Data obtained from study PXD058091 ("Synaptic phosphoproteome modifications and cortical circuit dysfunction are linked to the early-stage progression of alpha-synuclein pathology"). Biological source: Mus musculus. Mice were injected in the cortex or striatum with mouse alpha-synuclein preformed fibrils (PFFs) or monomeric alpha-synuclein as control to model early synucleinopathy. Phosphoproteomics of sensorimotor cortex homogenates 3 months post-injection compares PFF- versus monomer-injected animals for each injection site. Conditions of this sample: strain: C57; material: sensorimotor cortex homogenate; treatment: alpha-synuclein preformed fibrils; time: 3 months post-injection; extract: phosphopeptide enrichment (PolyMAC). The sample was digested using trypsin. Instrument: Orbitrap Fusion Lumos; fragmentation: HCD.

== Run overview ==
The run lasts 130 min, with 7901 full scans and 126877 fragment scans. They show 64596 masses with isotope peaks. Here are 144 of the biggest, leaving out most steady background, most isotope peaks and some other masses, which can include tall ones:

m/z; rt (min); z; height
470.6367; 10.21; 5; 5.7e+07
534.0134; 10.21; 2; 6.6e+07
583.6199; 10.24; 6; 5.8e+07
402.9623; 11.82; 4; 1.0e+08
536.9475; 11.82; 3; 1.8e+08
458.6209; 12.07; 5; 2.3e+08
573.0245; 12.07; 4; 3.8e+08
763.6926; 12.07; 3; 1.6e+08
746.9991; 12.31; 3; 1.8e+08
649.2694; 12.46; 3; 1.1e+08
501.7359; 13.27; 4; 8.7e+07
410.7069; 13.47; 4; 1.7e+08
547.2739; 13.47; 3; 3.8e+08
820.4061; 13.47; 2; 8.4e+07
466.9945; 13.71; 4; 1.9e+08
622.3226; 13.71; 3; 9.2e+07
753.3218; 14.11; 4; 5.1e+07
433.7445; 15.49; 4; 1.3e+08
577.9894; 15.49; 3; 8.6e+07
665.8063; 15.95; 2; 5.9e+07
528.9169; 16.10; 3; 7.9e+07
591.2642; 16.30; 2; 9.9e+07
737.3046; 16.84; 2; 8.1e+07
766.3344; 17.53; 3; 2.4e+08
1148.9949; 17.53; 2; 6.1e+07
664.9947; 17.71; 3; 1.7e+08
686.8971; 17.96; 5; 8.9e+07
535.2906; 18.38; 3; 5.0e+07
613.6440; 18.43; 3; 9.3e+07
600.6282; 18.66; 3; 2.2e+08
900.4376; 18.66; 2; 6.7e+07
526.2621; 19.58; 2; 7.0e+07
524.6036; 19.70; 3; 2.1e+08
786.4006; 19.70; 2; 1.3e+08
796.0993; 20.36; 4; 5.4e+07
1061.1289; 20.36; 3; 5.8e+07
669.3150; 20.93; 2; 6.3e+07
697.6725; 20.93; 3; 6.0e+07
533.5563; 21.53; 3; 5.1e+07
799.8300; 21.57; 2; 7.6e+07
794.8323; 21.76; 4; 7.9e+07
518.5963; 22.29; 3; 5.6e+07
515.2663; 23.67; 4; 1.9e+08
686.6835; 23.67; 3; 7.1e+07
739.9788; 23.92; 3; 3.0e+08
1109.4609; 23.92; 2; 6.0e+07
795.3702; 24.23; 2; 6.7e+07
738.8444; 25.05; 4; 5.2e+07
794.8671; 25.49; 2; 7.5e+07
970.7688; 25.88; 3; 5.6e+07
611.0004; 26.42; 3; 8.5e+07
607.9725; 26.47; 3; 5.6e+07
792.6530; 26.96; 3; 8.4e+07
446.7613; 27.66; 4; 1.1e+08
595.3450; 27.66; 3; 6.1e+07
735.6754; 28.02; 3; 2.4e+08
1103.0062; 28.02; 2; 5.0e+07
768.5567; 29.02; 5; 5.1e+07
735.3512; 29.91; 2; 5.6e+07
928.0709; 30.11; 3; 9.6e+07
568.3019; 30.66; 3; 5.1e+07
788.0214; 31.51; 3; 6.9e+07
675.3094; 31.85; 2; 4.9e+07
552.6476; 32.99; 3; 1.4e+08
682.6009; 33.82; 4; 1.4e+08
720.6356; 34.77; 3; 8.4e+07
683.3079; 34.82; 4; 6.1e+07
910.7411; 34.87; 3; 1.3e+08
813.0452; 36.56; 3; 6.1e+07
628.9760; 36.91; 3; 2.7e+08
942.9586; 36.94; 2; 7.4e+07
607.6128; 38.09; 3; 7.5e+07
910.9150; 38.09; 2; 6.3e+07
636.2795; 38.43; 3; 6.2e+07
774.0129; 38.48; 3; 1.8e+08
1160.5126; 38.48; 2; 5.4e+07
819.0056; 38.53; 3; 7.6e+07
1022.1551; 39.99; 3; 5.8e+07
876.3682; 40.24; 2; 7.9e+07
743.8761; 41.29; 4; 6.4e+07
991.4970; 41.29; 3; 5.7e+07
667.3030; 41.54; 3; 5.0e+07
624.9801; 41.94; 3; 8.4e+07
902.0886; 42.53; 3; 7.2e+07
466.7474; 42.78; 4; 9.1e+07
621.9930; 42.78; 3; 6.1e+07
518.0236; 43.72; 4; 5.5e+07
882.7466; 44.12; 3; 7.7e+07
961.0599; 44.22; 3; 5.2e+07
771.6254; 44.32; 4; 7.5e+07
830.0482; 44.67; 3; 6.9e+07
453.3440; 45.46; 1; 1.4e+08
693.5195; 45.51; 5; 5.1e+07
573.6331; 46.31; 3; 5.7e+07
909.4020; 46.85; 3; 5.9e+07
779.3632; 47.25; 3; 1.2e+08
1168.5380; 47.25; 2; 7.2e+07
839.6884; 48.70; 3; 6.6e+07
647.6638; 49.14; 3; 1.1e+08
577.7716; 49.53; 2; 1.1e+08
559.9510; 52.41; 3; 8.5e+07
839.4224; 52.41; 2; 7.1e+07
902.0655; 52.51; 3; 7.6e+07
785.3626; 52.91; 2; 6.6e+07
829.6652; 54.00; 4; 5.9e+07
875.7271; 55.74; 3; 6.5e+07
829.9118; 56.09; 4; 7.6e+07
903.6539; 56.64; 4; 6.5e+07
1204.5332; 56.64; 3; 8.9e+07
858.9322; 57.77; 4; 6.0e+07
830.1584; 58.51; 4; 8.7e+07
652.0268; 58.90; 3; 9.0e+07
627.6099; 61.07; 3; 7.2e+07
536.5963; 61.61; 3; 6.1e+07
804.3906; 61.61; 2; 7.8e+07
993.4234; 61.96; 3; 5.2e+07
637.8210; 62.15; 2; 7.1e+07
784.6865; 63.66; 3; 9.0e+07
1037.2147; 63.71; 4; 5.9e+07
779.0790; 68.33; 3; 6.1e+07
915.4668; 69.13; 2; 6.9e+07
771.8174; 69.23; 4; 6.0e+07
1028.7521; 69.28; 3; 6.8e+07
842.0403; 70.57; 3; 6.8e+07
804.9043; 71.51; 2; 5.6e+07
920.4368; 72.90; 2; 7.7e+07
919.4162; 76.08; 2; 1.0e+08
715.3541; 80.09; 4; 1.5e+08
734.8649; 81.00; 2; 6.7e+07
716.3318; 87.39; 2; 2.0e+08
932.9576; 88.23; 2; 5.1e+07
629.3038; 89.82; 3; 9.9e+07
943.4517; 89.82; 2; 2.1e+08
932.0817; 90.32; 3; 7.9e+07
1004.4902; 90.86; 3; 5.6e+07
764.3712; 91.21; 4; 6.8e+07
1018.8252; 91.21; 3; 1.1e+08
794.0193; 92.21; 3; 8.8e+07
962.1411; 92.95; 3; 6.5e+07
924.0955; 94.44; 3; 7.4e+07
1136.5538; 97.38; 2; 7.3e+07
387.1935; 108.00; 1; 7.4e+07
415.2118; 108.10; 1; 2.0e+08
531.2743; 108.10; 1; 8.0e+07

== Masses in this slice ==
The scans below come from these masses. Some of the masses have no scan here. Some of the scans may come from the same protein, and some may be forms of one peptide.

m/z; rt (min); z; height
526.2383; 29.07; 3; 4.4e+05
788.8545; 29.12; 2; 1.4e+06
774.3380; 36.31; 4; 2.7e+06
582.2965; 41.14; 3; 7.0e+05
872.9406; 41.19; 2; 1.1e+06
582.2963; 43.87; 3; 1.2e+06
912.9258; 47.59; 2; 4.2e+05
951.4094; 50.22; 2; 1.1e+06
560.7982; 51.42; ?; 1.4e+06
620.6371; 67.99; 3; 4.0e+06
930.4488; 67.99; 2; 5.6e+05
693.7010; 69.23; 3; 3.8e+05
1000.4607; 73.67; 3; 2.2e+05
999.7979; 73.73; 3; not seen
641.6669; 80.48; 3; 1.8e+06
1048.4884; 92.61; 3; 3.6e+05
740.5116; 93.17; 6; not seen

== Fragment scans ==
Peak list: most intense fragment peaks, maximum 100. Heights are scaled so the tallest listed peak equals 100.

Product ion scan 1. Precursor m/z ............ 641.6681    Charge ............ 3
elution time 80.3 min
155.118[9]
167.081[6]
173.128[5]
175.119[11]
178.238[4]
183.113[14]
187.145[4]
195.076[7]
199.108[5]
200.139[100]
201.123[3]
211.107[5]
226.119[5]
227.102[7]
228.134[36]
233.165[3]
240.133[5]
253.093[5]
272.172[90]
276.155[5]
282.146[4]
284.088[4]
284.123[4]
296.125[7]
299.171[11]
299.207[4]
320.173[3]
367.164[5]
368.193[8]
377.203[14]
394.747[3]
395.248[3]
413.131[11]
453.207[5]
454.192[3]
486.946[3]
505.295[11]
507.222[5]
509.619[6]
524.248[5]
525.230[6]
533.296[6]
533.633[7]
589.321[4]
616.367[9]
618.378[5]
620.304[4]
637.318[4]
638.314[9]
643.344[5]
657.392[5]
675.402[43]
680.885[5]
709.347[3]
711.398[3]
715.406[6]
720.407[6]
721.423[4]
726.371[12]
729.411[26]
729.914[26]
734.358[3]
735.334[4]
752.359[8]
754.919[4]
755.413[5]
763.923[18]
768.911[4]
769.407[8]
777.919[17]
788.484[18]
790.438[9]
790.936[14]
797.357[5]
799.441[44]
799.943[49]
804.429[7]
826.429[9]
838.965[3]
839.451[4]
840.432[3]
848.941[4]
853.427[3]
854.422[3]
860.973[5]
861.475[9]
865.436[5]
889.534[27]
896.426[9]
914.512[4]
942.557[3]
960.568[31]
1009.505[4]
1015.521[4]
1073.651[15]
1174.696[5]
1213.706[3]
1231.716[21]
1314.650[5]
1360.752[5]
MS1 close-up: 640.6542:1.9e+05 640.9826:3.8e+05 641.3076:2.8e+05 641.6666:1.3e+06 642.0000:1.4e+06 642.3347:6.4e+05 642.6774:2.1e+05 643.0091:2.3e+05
Fragment assignments: 276.155 = y2, 377.203 = y3, 505.295 = y4, 618.378 = y5, 675.402 = y6, 788.484 = y7, 394.747 = y7++, 889.534 = y8, 960.568 = y9, 1073.651 = y10, 1174.696 = y11, 1231.716 = y12, 616.367 = y12++, 1360.752 = y13, 680.885 = y13++, 729.411 = y14++, 228.134 = b2, 299.171 = b3, 657.392 = y6-H2O, 942.557 = y9-H2O, 1213.706 = y12-H2O, 720.407 = y14-H2O++, 763.923 = y15-H3PO4++, 799.441 = y16-H3PO4++, 211.107 = b2-NH3, 282.146 = b3-NH3, 368.193 = b4-H3PO4, 752.359 = b8-H3PO4, 865.436 = b9-H3PO4, 200.139 = a2, 199.108 = int PE-CO, 227.102 = int PE, 284.123 = int PEG, 299.207 = int GLK, 729.914 = y14++ isotope, 799.943 = y16-H3PO4++ isotope
Best match: NLAS[Phospho]PEGTLATLGLKTEK
Chance of being right: 99%
From: DmX-like protein 2 (Dmxl2, Q8BPN8)

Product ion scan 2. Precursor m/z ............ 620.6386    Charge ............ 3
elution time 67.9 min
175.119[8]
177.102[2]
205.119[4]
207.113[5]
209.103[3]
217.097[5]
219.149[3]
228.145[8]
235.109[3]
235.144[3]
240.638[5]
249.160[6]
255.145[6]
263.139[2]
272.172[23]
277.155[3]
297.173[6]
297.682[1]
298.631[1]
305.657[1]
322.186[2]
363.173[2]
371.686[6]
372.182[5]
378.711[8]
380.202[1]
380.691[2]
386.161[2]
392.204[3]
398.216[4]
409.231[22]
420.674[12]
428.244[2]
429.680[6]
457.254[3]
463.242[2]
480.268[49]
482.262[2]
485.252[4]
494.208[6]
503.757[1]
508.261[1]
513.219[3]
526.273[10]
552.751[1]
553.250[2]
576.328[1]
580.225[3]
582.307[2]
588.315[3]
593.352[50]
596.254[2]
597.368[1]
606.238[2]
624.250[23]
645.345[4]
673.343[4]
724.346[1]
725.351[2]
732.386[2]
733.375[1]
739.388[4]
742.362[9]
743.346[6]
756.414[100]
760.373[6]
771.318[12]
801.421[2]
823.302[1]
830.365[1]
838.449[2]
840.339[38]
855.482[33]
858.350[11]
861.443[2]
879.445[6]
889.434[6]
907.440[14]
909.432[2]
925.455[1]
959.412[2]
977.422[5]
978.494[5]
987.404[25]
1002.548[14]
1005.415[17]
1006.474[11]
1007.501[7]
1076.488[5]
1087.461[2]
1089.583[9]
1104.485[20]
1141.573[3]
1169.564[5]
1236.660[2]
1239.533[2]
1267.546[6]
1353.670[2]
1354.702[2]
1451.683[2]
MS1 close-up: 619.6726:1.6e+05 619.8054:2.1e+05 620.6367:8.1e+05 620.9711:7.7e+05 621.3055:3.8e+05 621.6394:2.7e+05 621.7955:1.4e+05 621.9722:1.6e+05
Fragment assignments: 175.119 = y1, 272.172 = y2, 409.231 = y3, 205.119 = y3++, 480.268 = y4, 240.638 = y4++, 593.352 = y5, 756.414 = y6, 378.711 = y6++, 855.482 = y7, 428.244 = y7++, 1002.548 = y8, 1089.583 = y9, 1236.660 = y10, 733.375 = y12++, 228.145 = b2, 624.250 = b5, 771.318 = b6, 386.161 = b6++, 858.350 = b7, 429.680 = b7++, 1005.415 = b8, 1104.485 = b9, 552.751 = b9++, 1267.546 = b10, 1451.683 = b12, 255.145 = y2-NH3, 392.204 = y3-NH3, 463.242 = y4-NH3, 576.328 = y5-NH3, 739.388 = y6-NH3, 838.449 = y7-NH3, 398.216 = b4-H3PO4, 526.273 = b5-H3PO4, 606.238 = b5-H2O, 673.343 = b6-H3PO4, 760.373 = b7-H3PO4, 840.339 = b7-H2O, 380.691 = b7-H3PO4++, 420.674 = b7-H2O++, 907.440 = b8-H3PO4, 987.404 = b8-H2O, 494.208 = b8-H2O++, 1087.461 = b9-NH3, 503.757 = b9-H3PO4++, 1169.564 = b10-H3PO4, 596.254 = a5, 977.422 = a8, 1076.488 = a9, 207.113 = int FS-CO, 209.103 = int AH, 217.097 = int FS-H2O, 235.109 = int FS, 235.144 = int VY-CO, 249.160 = int YL-CO, 263.139 = int VY, 277.155 = int YL, 322.186 = int LAH, 485.252 = int YLAH, 553.250 = b9++ isotope
Best match: RAS[Phospho]TQFSFVYLAHPR
Chance of being right: 90%
Other candidates: RAST[Phospho]QFSFVYLAHPR (confidence 5%)
From: DmX-like protein 2 (Dmxl2, Q8BPN8)

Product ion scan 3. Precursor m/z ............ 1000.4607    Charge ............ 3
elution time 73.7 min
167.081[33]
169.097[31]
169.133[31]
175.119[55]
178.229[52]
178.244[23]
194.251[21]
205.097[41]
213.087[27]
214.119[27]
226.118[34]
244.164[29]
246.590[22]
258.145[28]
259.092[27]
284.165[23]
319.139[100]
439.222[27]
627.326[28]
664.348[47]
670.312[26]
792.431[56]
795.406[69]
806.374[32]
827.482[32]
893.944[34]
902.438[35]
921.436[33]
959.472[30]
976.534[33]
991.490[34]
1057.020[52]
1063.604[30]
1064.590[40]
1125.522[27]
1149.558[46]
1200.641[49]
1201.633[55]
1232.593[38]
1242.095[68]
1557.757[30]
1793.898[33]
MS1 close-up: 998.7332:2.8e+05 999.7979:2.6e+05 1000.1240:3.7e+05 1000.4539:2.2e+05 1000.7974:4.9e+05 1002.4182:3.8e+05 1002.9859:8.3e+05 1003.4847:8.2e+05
Fragment assignments: 175.119 = y1, 664.348 = y6, 792.431 = y7, 1063.604 = y10, 1200.641 = y11, 1057.020 = y19++, 205.097 = b2, 319.139 = b3, 1242.095 = y23-H3PO4++
Best match: FGNVDADS[Phospho]PVEETIQ[Deamidated]DHSALKSSMLAR picked at isotope +1
Chance of being right: 60%
Other candidates: FGNVDADS[Phospho]PVEETIQDHSALKSSMLAR picked at isotope +2 (confidence 30%)
From: DmX-like protein 2 (Dmxl2, Q8BPN8)

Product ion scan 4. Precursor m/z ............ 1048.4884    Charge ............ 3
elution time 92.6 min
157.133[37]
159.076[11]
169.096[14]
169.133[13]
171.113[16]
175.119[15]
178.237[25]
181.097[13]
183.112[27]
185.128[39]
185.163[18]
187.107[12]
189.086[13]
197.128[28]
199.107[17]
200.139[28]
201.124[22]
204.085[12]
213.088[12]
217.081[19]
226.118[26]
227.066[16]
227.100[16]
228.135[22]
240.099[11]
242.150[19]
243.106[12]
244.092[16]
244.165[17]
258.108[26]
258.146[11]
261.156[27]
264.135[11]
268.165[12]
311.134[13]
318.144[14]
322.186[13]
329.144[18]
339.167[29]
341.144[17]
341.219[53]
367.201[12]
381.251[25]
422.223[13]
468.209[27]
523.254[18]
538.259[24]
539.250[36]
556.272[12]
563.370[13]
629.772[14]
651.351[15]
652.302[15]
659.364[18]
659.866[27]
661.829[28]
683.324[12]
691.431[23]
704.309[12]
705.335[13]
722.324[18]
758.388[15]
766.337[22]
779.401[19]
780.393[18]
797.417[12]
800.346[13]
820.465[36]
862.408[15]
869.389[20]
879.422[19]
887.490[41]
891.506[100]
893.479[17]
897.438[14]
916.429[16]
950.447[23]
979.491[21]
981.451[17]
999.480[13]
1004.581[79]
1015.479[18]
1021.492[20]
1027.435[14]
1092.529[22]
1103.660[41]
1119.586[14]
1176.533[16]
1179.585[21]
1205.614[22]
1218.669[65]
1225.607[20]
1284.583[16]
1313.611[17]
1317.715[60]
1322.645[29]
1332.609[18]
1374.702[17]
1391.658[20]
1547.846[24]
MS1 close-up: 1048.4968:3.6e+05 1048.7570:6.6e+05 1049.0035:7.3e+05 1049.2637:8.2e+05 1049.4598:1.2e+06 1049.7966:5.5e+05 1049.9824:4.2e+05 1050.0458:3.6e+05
Fragment assignments: 175.119 = y1, 322.186 = y2, 563.370 = y4, 691.431 = y5, 820.465 = y6, 891.506 = y7, 1004.581 = y8, 1103.660 = y9, 1218.669 = y10, 1547.846 = y13, 1332.609 = y23++, 185.128 = b2, 381.251 = b4-H3PO4, 979.491 = b9-H3PO4, 157.133 = a2, 1015.479 = prec-H3PO4+++, 244.092 = int ADG, 311.134 = int AEQ-H2O, 329.144 = int AEQ, 341.144 = int PQD
Best match: ALLT[Phospho]PQDEEC[Carbamidomethyl]ADGDTEVDVIAEQLKFR picked at isotope +1
Chance of being right: 98%
From: DmX-like protein 2 (Dmxl2, Q8BPN8)

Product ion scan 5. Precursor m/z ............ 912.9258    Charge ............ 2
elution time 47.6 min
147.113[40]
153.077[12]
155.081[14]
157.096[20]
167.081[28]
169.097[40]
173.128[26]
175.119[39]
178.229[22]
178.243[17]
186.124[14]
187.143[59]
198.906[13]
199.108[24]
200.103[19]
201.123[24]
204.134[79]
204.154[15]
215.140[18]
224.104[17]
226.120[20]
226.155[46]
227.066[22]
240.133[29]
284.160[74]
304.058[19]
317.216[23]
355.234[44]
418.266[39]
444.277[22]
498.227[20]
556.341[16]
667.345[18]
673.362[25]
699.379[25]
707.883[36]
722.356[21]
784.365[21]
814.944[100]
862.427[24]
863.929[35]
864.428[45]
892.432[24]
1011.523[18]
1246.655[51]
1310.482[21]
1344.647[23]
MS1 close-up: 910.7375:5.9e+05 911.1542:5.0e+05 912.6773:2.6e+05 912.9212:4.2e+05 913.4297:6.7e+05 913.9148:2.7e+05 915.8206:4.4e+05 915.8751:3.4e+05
Fragment assignments: 147.113 = y1, 204.134 = y2, 317.216 = y3, 418.266 = y4, 1344.647 = y13, 722.356 = y14++, 215.140 = b2, 186.124 = y2-H2O, 1246.655 = y13-H3PO4, 673.362 = y14-H3PO4++, 284.160 = b3-H3PO4, 187.143 = a2, 863.929 = prec-H3PO4++, 864.428 = prec-H3PO4++ isotope
Best match: TIS[Phospho]VSGST[Phospho]AKDTVTIGK
Chance of being right: 20%
Other candidates: TIS[Phospho]VSGSTAKDT[Phospho]VTIGK (confidence 20%); TIS[Phospho]VSGS[Phospho]TAKDTVTIGK (confidence 15%); TIS[Phospho]VS[Phospho]GSTAKDTVTIGK (confidence 10%); anything else (confidence 35%)
From: DmX-like protein 2 (Dmxl2, Q8BPN8), if the peptide is right

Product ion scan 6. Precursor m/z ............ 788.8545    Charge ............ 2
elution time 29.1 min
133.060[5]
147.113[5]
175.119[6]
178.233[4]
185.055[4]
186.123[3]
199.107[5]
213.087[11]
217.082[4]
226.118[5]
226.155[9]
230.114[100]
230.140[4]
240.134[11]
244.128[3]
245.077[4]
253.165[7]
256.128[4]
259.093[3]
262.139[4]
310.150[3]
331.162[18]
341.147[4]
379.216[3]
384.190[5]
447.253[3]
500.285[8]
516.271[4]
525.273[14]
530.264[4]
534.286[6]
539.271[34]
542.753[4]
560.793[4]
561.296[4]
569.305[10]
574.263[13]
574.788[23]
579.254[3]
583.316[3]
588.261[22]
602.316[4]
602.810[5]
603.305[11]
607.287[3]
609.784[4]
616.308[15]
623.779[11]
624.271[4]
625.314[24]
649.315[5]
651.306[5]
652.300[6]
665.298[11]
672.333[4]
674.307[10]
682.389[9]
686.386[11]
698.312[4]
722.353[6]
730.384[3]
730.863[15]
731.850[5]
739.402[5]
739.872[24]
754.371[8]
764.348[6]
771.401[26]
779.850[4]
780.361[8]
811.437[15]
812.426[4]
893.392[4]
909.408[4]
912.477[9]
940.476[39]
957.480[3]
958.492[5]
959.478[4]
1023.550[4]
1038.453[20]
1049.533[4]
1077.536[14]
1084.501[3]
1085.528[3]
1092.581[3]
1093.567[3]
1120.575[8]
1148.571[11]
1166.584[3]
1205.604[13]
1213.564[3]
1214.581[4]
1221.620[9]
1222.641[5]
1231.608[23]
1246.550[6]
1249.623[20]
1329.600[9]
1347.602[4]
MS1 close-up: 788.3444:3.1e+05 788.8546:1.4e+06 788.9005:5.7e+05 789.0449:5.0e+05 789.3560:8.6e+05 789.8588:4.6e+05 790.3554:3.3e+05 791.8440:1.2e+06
Fragment assignments: 133.060 = y1, 230.114 = y2, 331.162 = y3, 500.285 = b4, 780.361 = b6, 909.408 = b7, 1038.453 = b8, 588.261 = b9++, 1246.550 = b10, 623.779 = b10++, 1347.602 = b11, 674.307 = b11++, 213.087 = y2-NH3, 384.190 = y4-H2O, 893.392 = y8-NH3, 253.165 = b2-NH3, 569.305 = b5-H3PO4, 682.389 = b6-H3PO4, 811.437 = b7-H3PO4, 940.476 = b8-H3PO4, 1077.536 = b9-H3PO4, 539.271 = b9-H3PO4++, 579.254 = b9-H2O++, 1148.571 = b10-H3PO4, 574.788 = b10-H3PO4++, 1249.623 = b11-H3PO4, 1329.600 = b11-H2O, 625.314 = b11-H3PO4++, 665.298 = b11-H2O++, 739.872 = prec-H3PO4++, 779.850 = prec-H2O++, 199.107 = int TP, 259.093 = int EE, 310.150 = int HAT
Best match: LRTES[Phospho]IEEHATPN
Chance of being right: 98%
From: DmX-like protein 2 (Dmxl2, Q8BPN8)

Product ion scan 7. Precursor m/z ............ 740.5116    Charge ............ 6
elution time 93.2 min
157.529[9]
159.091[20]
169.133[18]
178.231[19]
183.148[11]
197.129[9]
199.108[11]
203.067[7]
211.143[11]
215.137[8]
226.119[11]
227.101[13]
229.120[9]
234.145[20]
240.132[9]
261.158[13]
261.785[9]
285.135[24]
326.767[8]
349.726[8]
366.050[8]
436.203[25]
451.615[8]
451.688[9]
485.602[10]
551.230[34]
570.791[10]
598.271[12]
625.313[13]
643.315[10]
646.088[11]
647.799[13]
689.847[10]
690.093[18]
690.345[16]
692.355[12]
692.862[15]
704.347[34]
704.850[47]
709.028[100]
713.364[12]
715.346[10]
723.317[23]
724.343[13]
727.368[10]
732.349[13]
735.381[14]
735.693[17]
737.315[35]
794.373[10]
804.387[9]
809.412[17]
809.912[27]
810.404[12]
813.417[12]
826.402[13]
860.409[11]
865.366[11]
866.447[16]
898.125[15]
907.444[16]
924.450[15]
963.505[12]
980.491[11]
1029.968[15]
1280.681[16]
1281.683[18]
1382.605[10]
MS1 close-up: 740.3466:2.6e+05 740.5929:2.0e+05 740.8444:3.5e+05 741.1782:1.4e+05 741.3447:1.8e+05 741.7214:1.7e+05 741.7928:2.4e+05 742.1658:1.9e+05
Fragment assignments: 234.145 = y2, 436.203 = y4, 551.230 = y5, 737.315 = y6, 865.366 = y7, 285.135 = b2, 598.271 = b10++, 647.799 = b11++, 704.347 = b12++, 809.412 = b14++, 794.373 = b7-NH3, 159.091 = immonium W, 704.850 = b12++ isotope, 809.912 = b14++ isotope
Best match: FHLNDLAC[Carbamidomethyl]HSVLPLLLTSSHHNALLT[Phospho]PESDC[Carbamidomethyl]QWDSDSK
Chance of being right: 45%
Other candidates: FHLNDLAC[Carbamidomethyl]HSVLPLLLTSSHHNALLTPES[Phospho]DC[Carbamidomethyl]QWDSDSK (confidence 15%); FHLNDLAC[Carbamidomethyl]HSVLPLLLTS[Phospho]SHHNALLTPESDC[Carbamidomethyl]QWDSDSK (confidence 10%); FHLNDLAC[Carbamidomethyl]HSVLPLLLTSS[Phospho]HHNALLTPESDC[Carbamidomethyl]QWDSDSK (confidence 10%); anything else (confidence 20%)
From: DmX-like protein 2 (Dmxl2, Q8BPN8), if the peptide is right

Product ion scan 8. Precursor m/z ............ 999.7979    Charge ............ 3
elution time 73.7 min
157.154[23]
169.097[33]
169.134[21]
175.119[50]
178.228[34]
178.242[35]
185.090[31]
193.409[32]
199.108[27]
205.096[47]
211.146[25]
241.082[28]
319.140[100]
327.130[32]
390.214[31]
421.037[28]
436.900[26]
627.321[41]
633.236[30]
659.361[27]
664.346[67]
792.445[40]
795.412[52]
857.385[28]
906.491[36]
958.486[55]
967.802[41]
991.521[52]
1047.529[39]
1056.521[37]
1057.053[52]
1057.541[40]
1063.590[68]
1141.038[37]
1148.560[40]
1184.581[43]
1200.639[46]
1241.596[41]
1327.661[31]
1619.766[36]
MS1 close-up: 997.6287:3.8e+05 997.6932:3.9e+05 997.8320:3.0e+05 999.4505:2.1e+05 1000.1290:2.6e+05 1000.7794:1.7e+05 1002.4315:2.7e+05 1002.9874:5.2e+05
Fragment assignments: 175.119 = y1, 664.346 = y6, 792.445 = y7, 1063.590 = y10, 1200.639 = y11, 958.486 = y17++, 1056.521 = y19++, 205.096 = b2, 319.140 = b3, 1047.529 = y19-H2O++, 1148.560 = y21-H3PO4++, 1241.596 = y23-H3PO4++
Best match: FGNVDADS[Phospho]PVEETIQDHSALKSSMLAR
Chance of being right: 65%
Other candidates: FGNVDADSPVEET[Phospho]IQDHSALKSSMLAR (confidence 25%)
From: DmX-like protein 2 (Dmxl2, Q8BPN8)

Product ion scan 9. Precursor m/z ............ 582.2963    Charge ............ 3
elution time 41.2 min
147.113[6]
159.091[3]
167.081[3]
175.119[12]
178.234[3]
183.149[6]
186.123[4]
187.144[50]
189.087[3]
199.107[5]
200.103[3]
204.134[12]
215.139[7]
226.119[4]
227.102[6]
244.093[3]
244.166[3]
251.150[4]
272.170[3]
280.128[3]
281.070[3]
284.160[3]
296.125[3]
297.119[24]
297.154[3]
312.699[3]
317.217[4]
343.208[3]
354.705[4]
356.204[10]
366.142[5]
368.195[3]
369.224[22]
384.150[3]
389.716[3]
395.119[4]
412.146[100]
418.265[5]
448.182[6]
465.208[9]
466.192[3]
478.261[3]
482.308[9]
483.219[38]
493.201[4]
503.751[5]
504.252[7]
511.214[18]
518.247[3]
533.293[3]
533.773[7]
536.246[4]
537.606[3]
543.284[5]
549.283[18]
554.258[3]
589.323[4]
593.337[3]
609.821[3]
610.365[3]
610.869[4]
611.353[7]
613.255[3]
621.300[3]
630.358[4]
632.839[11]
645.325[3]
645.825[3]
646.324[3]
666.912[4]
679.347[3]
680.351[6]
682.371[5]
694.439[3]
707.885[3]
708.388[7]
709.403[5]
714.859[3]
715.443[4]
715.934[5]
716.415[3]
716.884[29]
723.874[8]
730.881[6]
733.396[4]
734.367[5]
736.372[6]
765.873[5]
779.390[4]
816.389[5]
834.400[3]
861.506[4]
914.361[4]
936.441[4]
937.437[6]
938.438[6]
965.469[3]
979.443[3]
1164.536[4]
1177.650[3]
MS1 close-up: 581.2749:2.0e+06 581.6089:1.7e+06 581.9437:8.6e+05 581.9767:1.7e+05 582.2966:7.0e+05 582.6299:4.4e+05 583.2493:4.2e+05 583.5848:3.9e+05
Fragment assignments: 147.113 = y1, 204.134 = y2, 317.217 = y3, 418.265 = y4, 861.506 = y8, 1177.650 = y12, 589.323 = y12++, 632.839 = y13++, 682.371 = y14++, 765.873 = y15++, 215.139 = b2, 186.123 = y2-H2O, 716.884 = y15-H3PO4++, 284.160 = b3-H3PO4, 187.144 = a2
Best match: TIS[Phospho]VSGSTAKDTVTIGK
Chance of being right: 99%
From: DmX-like protein 2 (Dmxl2, Q8BPN8)

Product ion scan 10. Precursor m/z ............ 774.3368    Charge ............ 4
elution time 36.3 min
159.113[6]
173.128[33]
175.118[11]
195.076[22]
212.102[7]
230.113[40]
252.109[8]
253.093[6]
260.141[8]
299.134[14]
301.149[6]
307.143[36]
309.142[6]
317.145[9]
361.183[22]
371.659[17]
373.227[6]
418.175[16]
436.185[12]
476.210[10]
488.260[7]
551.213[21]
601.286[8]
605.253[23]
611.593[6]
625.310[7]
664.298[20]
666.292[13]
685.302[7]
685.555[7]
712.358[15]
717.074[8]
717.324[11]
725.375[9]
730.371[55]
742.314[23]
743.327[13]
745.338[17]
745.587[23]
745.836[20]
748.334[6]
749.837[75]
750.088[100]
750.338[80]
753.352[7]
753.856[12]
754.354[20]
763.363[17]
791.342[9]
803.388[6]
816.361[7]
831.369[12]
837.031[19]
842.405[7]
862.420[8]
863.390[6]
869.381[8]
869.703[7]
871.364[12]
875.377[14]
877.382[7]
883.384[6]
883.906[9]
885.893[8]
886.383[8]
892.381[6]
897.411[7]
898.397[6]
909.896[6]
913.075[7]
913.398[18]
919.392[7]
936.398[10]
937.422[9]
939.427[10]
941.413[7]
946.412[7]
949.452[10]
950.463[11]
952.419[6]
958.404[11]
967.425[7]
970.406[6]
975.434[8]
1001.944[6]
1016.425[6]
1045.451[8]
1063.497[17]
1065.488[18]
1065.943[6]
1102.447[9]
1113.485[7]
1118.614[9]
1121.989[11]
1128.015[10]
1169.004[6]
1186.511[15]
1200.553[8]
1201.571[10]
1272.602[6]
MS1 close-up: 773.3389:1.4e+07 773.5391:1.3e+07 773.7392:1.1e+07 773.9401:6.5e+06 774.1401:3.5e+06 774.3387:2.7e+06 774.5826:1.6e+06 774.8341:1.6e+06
Fragment assignments: 175.118 = y1, 361.183 = y3, 476.210 = y4, 605.253 = y5, 742.314 = y6, 371.659 = y6++, 871.364 = y7, 436.185 = y7++, 958.404 = y8, 1102.447 = y10, 869.703 = y23+++, 260.141 = b2, 373.227 = b3, 488.260 = b4, 625.310 = b5, 754.354 = b6, 842.405 = b14++, 1121.989 = y21-H3PO4++, 1186.511 = y22-H3PO4++, 725.375 = b12-H2O++, 897.411 = b16-H2O++, 1016.425 = b18-H2O++, 1063.497 = b20-H3PO4++, 1128.015 = b21-H3PO4++, 749.837 = prec-H3PO4++++, 750.088 = prec-H3PO4++++ isotope, 750.338 = prec-H3PO4++++ 2nd isotope
Best match: MKLDHELSLDRESEAGT[Phospho]GSSEHEDGER
Chance of being right: 40%
Other candidates: MKLDHELS[Phospho]LDRESEAGTGSSEHEDGER (confidence 20%); MKLDHELSLDRES[Phospho]EAGTGSSEHEDGER (confidence 15%); MKLDHELSLDRESEAGTGS[Phospho]SEHEDGER (confidence 10%); anything else (confidence 15%)
From: DmX-like protein 2 (Dmxl2, Q8BPN8)

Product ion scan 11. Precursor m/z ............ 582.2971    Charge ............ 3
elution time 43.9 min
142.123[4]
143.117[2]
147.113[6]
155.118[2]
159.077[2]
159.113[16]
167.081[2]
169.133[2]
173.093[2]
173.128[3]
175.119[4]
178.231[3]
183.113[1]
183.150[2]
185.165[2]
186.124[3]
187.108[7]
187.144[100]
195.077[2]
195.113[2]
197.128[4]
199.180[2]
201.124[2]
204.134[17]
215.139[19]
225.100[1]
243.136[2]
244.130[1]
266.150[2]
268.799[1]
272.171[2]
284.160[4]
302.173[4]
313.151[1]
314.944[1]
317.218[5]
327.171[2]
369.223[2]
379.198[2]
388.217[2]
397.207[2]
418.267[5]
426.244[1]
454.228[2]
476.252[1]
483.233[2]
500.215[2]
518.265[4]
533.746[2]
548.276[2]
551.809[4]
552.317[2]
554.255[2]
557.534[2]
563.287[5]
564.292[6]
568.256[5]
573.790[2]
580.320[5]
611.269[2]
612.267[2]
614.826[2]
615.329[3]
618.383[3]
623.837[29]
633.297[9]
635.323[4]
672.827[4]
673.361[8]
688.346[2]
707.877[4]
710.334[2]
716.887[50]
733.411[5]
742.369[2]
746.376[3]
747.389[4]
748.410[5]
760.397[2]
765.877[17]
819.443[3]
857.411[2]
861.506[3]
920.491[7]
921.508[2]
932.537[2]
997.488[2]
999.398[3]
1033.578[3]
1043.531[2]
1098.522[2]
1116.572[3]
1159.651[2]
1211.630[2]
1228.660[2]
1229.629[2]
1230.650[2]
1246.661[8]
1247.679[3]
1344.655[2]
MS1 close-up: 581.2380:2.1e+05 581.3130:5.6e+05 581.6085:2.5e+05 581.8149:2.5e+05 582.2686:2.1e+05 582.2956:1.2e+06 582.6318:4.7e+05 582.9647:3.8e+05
Same precursor as scan 9, but 3 min later. A modification may sit on another residue here, which would move the fragments between the two sites. Shared peaks include that scan's b2, y1, y2, y3, y4, y8 and y15++.
Fragment assignments: 147.113 = y1, 204.134 = y2, 317.218 = y3, 159.113 = y3++, 418.267 = y4, 618.383 = y6, 733.411 = y7, 861.506 = y8, 932.537 = y9, 1033.578 = y10, 1344.655 = y13, 672.827 = y13++, 765.877 = y15++, 215.139 = b2, 302.173 = b3, 186.124 = y2-H2O, 187.108 = y2-NH3, 201.124 = y4-NH3++, 551.809 = y11-H3PO4++, 580.320 = y12-H3PO4++, 1246.661 = y13-H3PO4, 623.837 = y13-H3PO4++, 716.887 = y15-H3PO4++, 197.128 = b2-H2O, 284.160 = b3-H2O, 1229.629 = b13-H3PO4, 615.329 = b13-H3PO4++, 187.144 = a2, 173.093 = int TA, 244.130 = int KD
Best match: TISVSGS[Phospho]TAKDTVTIGK
Chance of being right: 80%
Other candidates: TISVSGST[Phospho]AKDTVTIGK (confidence 15%)
From: DmX-like protein 2 (Dmxl2, Q8BPN8)

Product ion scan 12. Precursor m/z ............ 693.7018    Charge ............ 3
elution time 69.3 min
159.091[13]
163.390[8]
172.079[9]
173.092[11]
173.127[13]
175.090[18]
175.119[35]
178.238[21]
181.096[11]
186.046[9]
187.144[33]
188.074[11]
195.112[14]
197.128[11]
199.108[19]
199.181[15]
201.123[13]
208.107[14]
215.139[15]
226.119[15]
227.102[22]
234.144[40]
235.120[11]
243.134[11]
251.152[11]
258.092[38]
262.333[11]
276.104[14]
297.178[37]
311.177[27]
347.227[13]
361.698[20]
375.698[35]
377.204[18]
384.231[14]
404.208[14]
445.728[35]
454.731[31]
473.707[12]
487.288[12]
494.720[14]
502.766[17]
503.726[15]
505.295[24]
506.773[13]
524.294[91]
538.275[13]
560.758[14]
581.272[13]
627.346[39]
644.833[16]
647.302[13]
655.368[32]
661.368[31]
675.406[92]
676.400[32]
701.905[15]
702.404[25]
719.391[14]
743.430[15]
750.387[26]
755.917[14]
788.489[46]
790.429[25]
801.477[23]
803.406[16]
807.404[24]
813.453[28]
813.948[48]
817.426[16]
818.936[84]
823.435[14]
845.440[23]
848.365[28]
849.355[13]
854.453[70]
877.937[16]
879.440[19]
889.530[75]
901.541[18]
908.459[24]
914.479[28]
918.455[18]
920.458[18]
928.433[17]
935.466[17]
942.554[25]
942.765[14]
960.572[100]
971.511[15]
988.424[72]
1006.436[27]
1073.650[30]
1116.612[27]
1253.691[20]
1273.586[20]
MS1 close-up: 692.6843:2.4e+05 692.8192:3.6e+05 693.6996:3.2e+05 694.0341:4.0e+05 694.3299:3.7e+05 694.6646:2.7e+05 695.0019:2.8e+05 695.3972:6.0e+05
Compared with scan 1, this peptide measures about 156.10 Da heavier. The peaks in common include scan 1's y3, y4, y6, y7, y8, y9 and y10. Moved by the same mass: scan 1's b2 to 384.231 (b3 here).
Fragment assignments: 377.204 = y3, 505.295 = y4, 675.406 = y6, 788.489 = y7, 889.530 = y8, 960.572 = y9, 1073.650 = y10, 384.231 = b3, 848.365 = b7, 1006.436 = b9, 503.726 = b9++, 487.288 = y4-H2O, 942.554 = y9-H2O, 524.294 = b5-H3PO4, 311.177 = b6-H3PO4++, 750.387 = b7-H3PO4, 375.698 = b7-H3PO4++, 807.404 = b8-H3PO4, 404.208 = b8-H3PO4++, 908.459 = b9-H3PO4, 988.424 = b9-H2O, 454.731 = b9-H3PO4++, 494.720 = b9-H2O++, 1273.586 = b12-H2O
Best match: RNLAS[Phospho]PEGTLATLGLKTEK
Chance of being right: 99%
From: DmX-like protein 2 (Dmxl2, Q8BPN8)

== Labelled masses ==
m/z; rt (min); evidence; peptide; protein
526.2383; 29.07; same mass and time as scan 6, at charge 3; LRTES[Phospho]IEEHATPN; Dmxl2
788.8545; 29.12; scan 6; LRTES[Phospho]IEEHATPN; Dmxl2
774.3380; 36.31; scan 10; MKLDHELSLDRESEAGT[Phospho]GSSEHEDGER (site uncertain); Dmxl2
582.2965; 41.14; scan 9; TIS[Phospho]VSGSTAKDTVTIGK; Dmxl2
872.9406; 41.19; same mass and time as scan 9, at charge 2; TIS[Phospho]VSGSTAKDTVTIGK; Dmxl2
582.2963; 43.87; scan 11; TISVSGS[Phospho]TAKDTVTIGK (site uncertain); Dmxl2
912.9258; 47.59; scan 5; TIS[Phospho]VSGST[Phospho]AKDTVTIGK (only a guess); Dmxl2, if the peptide is right
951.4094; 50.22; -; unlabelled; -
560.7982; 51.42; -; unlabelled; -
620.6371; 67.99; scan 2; RAS[Phospho]TQFSFVYLAHPR (site uncertain); Dmxl2
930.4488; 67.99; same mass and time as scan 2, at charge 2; RAS[Phospho]TQFSFVYLAHPR (site uncertain); Dmxl2
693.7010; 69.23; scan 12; RNLAS[Phospho]PEGTLATLGLKTEK; Dmxl2
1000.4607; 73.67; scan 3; FGNVDADS[Phospho]PVEETIQ[Deamidated]DHSALKSSMLAR picked at isotope +1 (uncertain); Dmxl2
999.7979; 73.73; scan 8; FGNVDADS[Phospho]PVEETIQDHSALKSSMLAR (site uncertain); Dmxl2
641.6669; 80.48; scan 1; NLAS[Phospho]PEGTLATLGLKTEK; Dmxl2
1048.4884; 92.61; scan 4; ALLT[Phospho]PQDEEC[Carbamidomethyl]ADGDTEVDVIAEQLKFR picked at isotope +1; Dmxl2
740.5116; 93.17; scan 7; FHLNDLAC[Carbamidomethyl]HSVLPLLLTSSHHNALLT[Phospho]PESDC[Carbamidomethyl]QWDSDSK (only a guess); Dmxl2, if the peptide is right

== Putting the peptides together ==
- Scans 1, 2, 3, 4, 6, 8, 9, 10, 11 and 12: 8 peptides of DmX-like protein 2 (Dmxl2, Q8BPN8). These scans cover residues 219-233, 444-470, 1281-1307, 1397-1413, 1852-1870, 2014-2040 and 2296-2308 of its 3032 residues. Scans 5 and 7 may belong here too.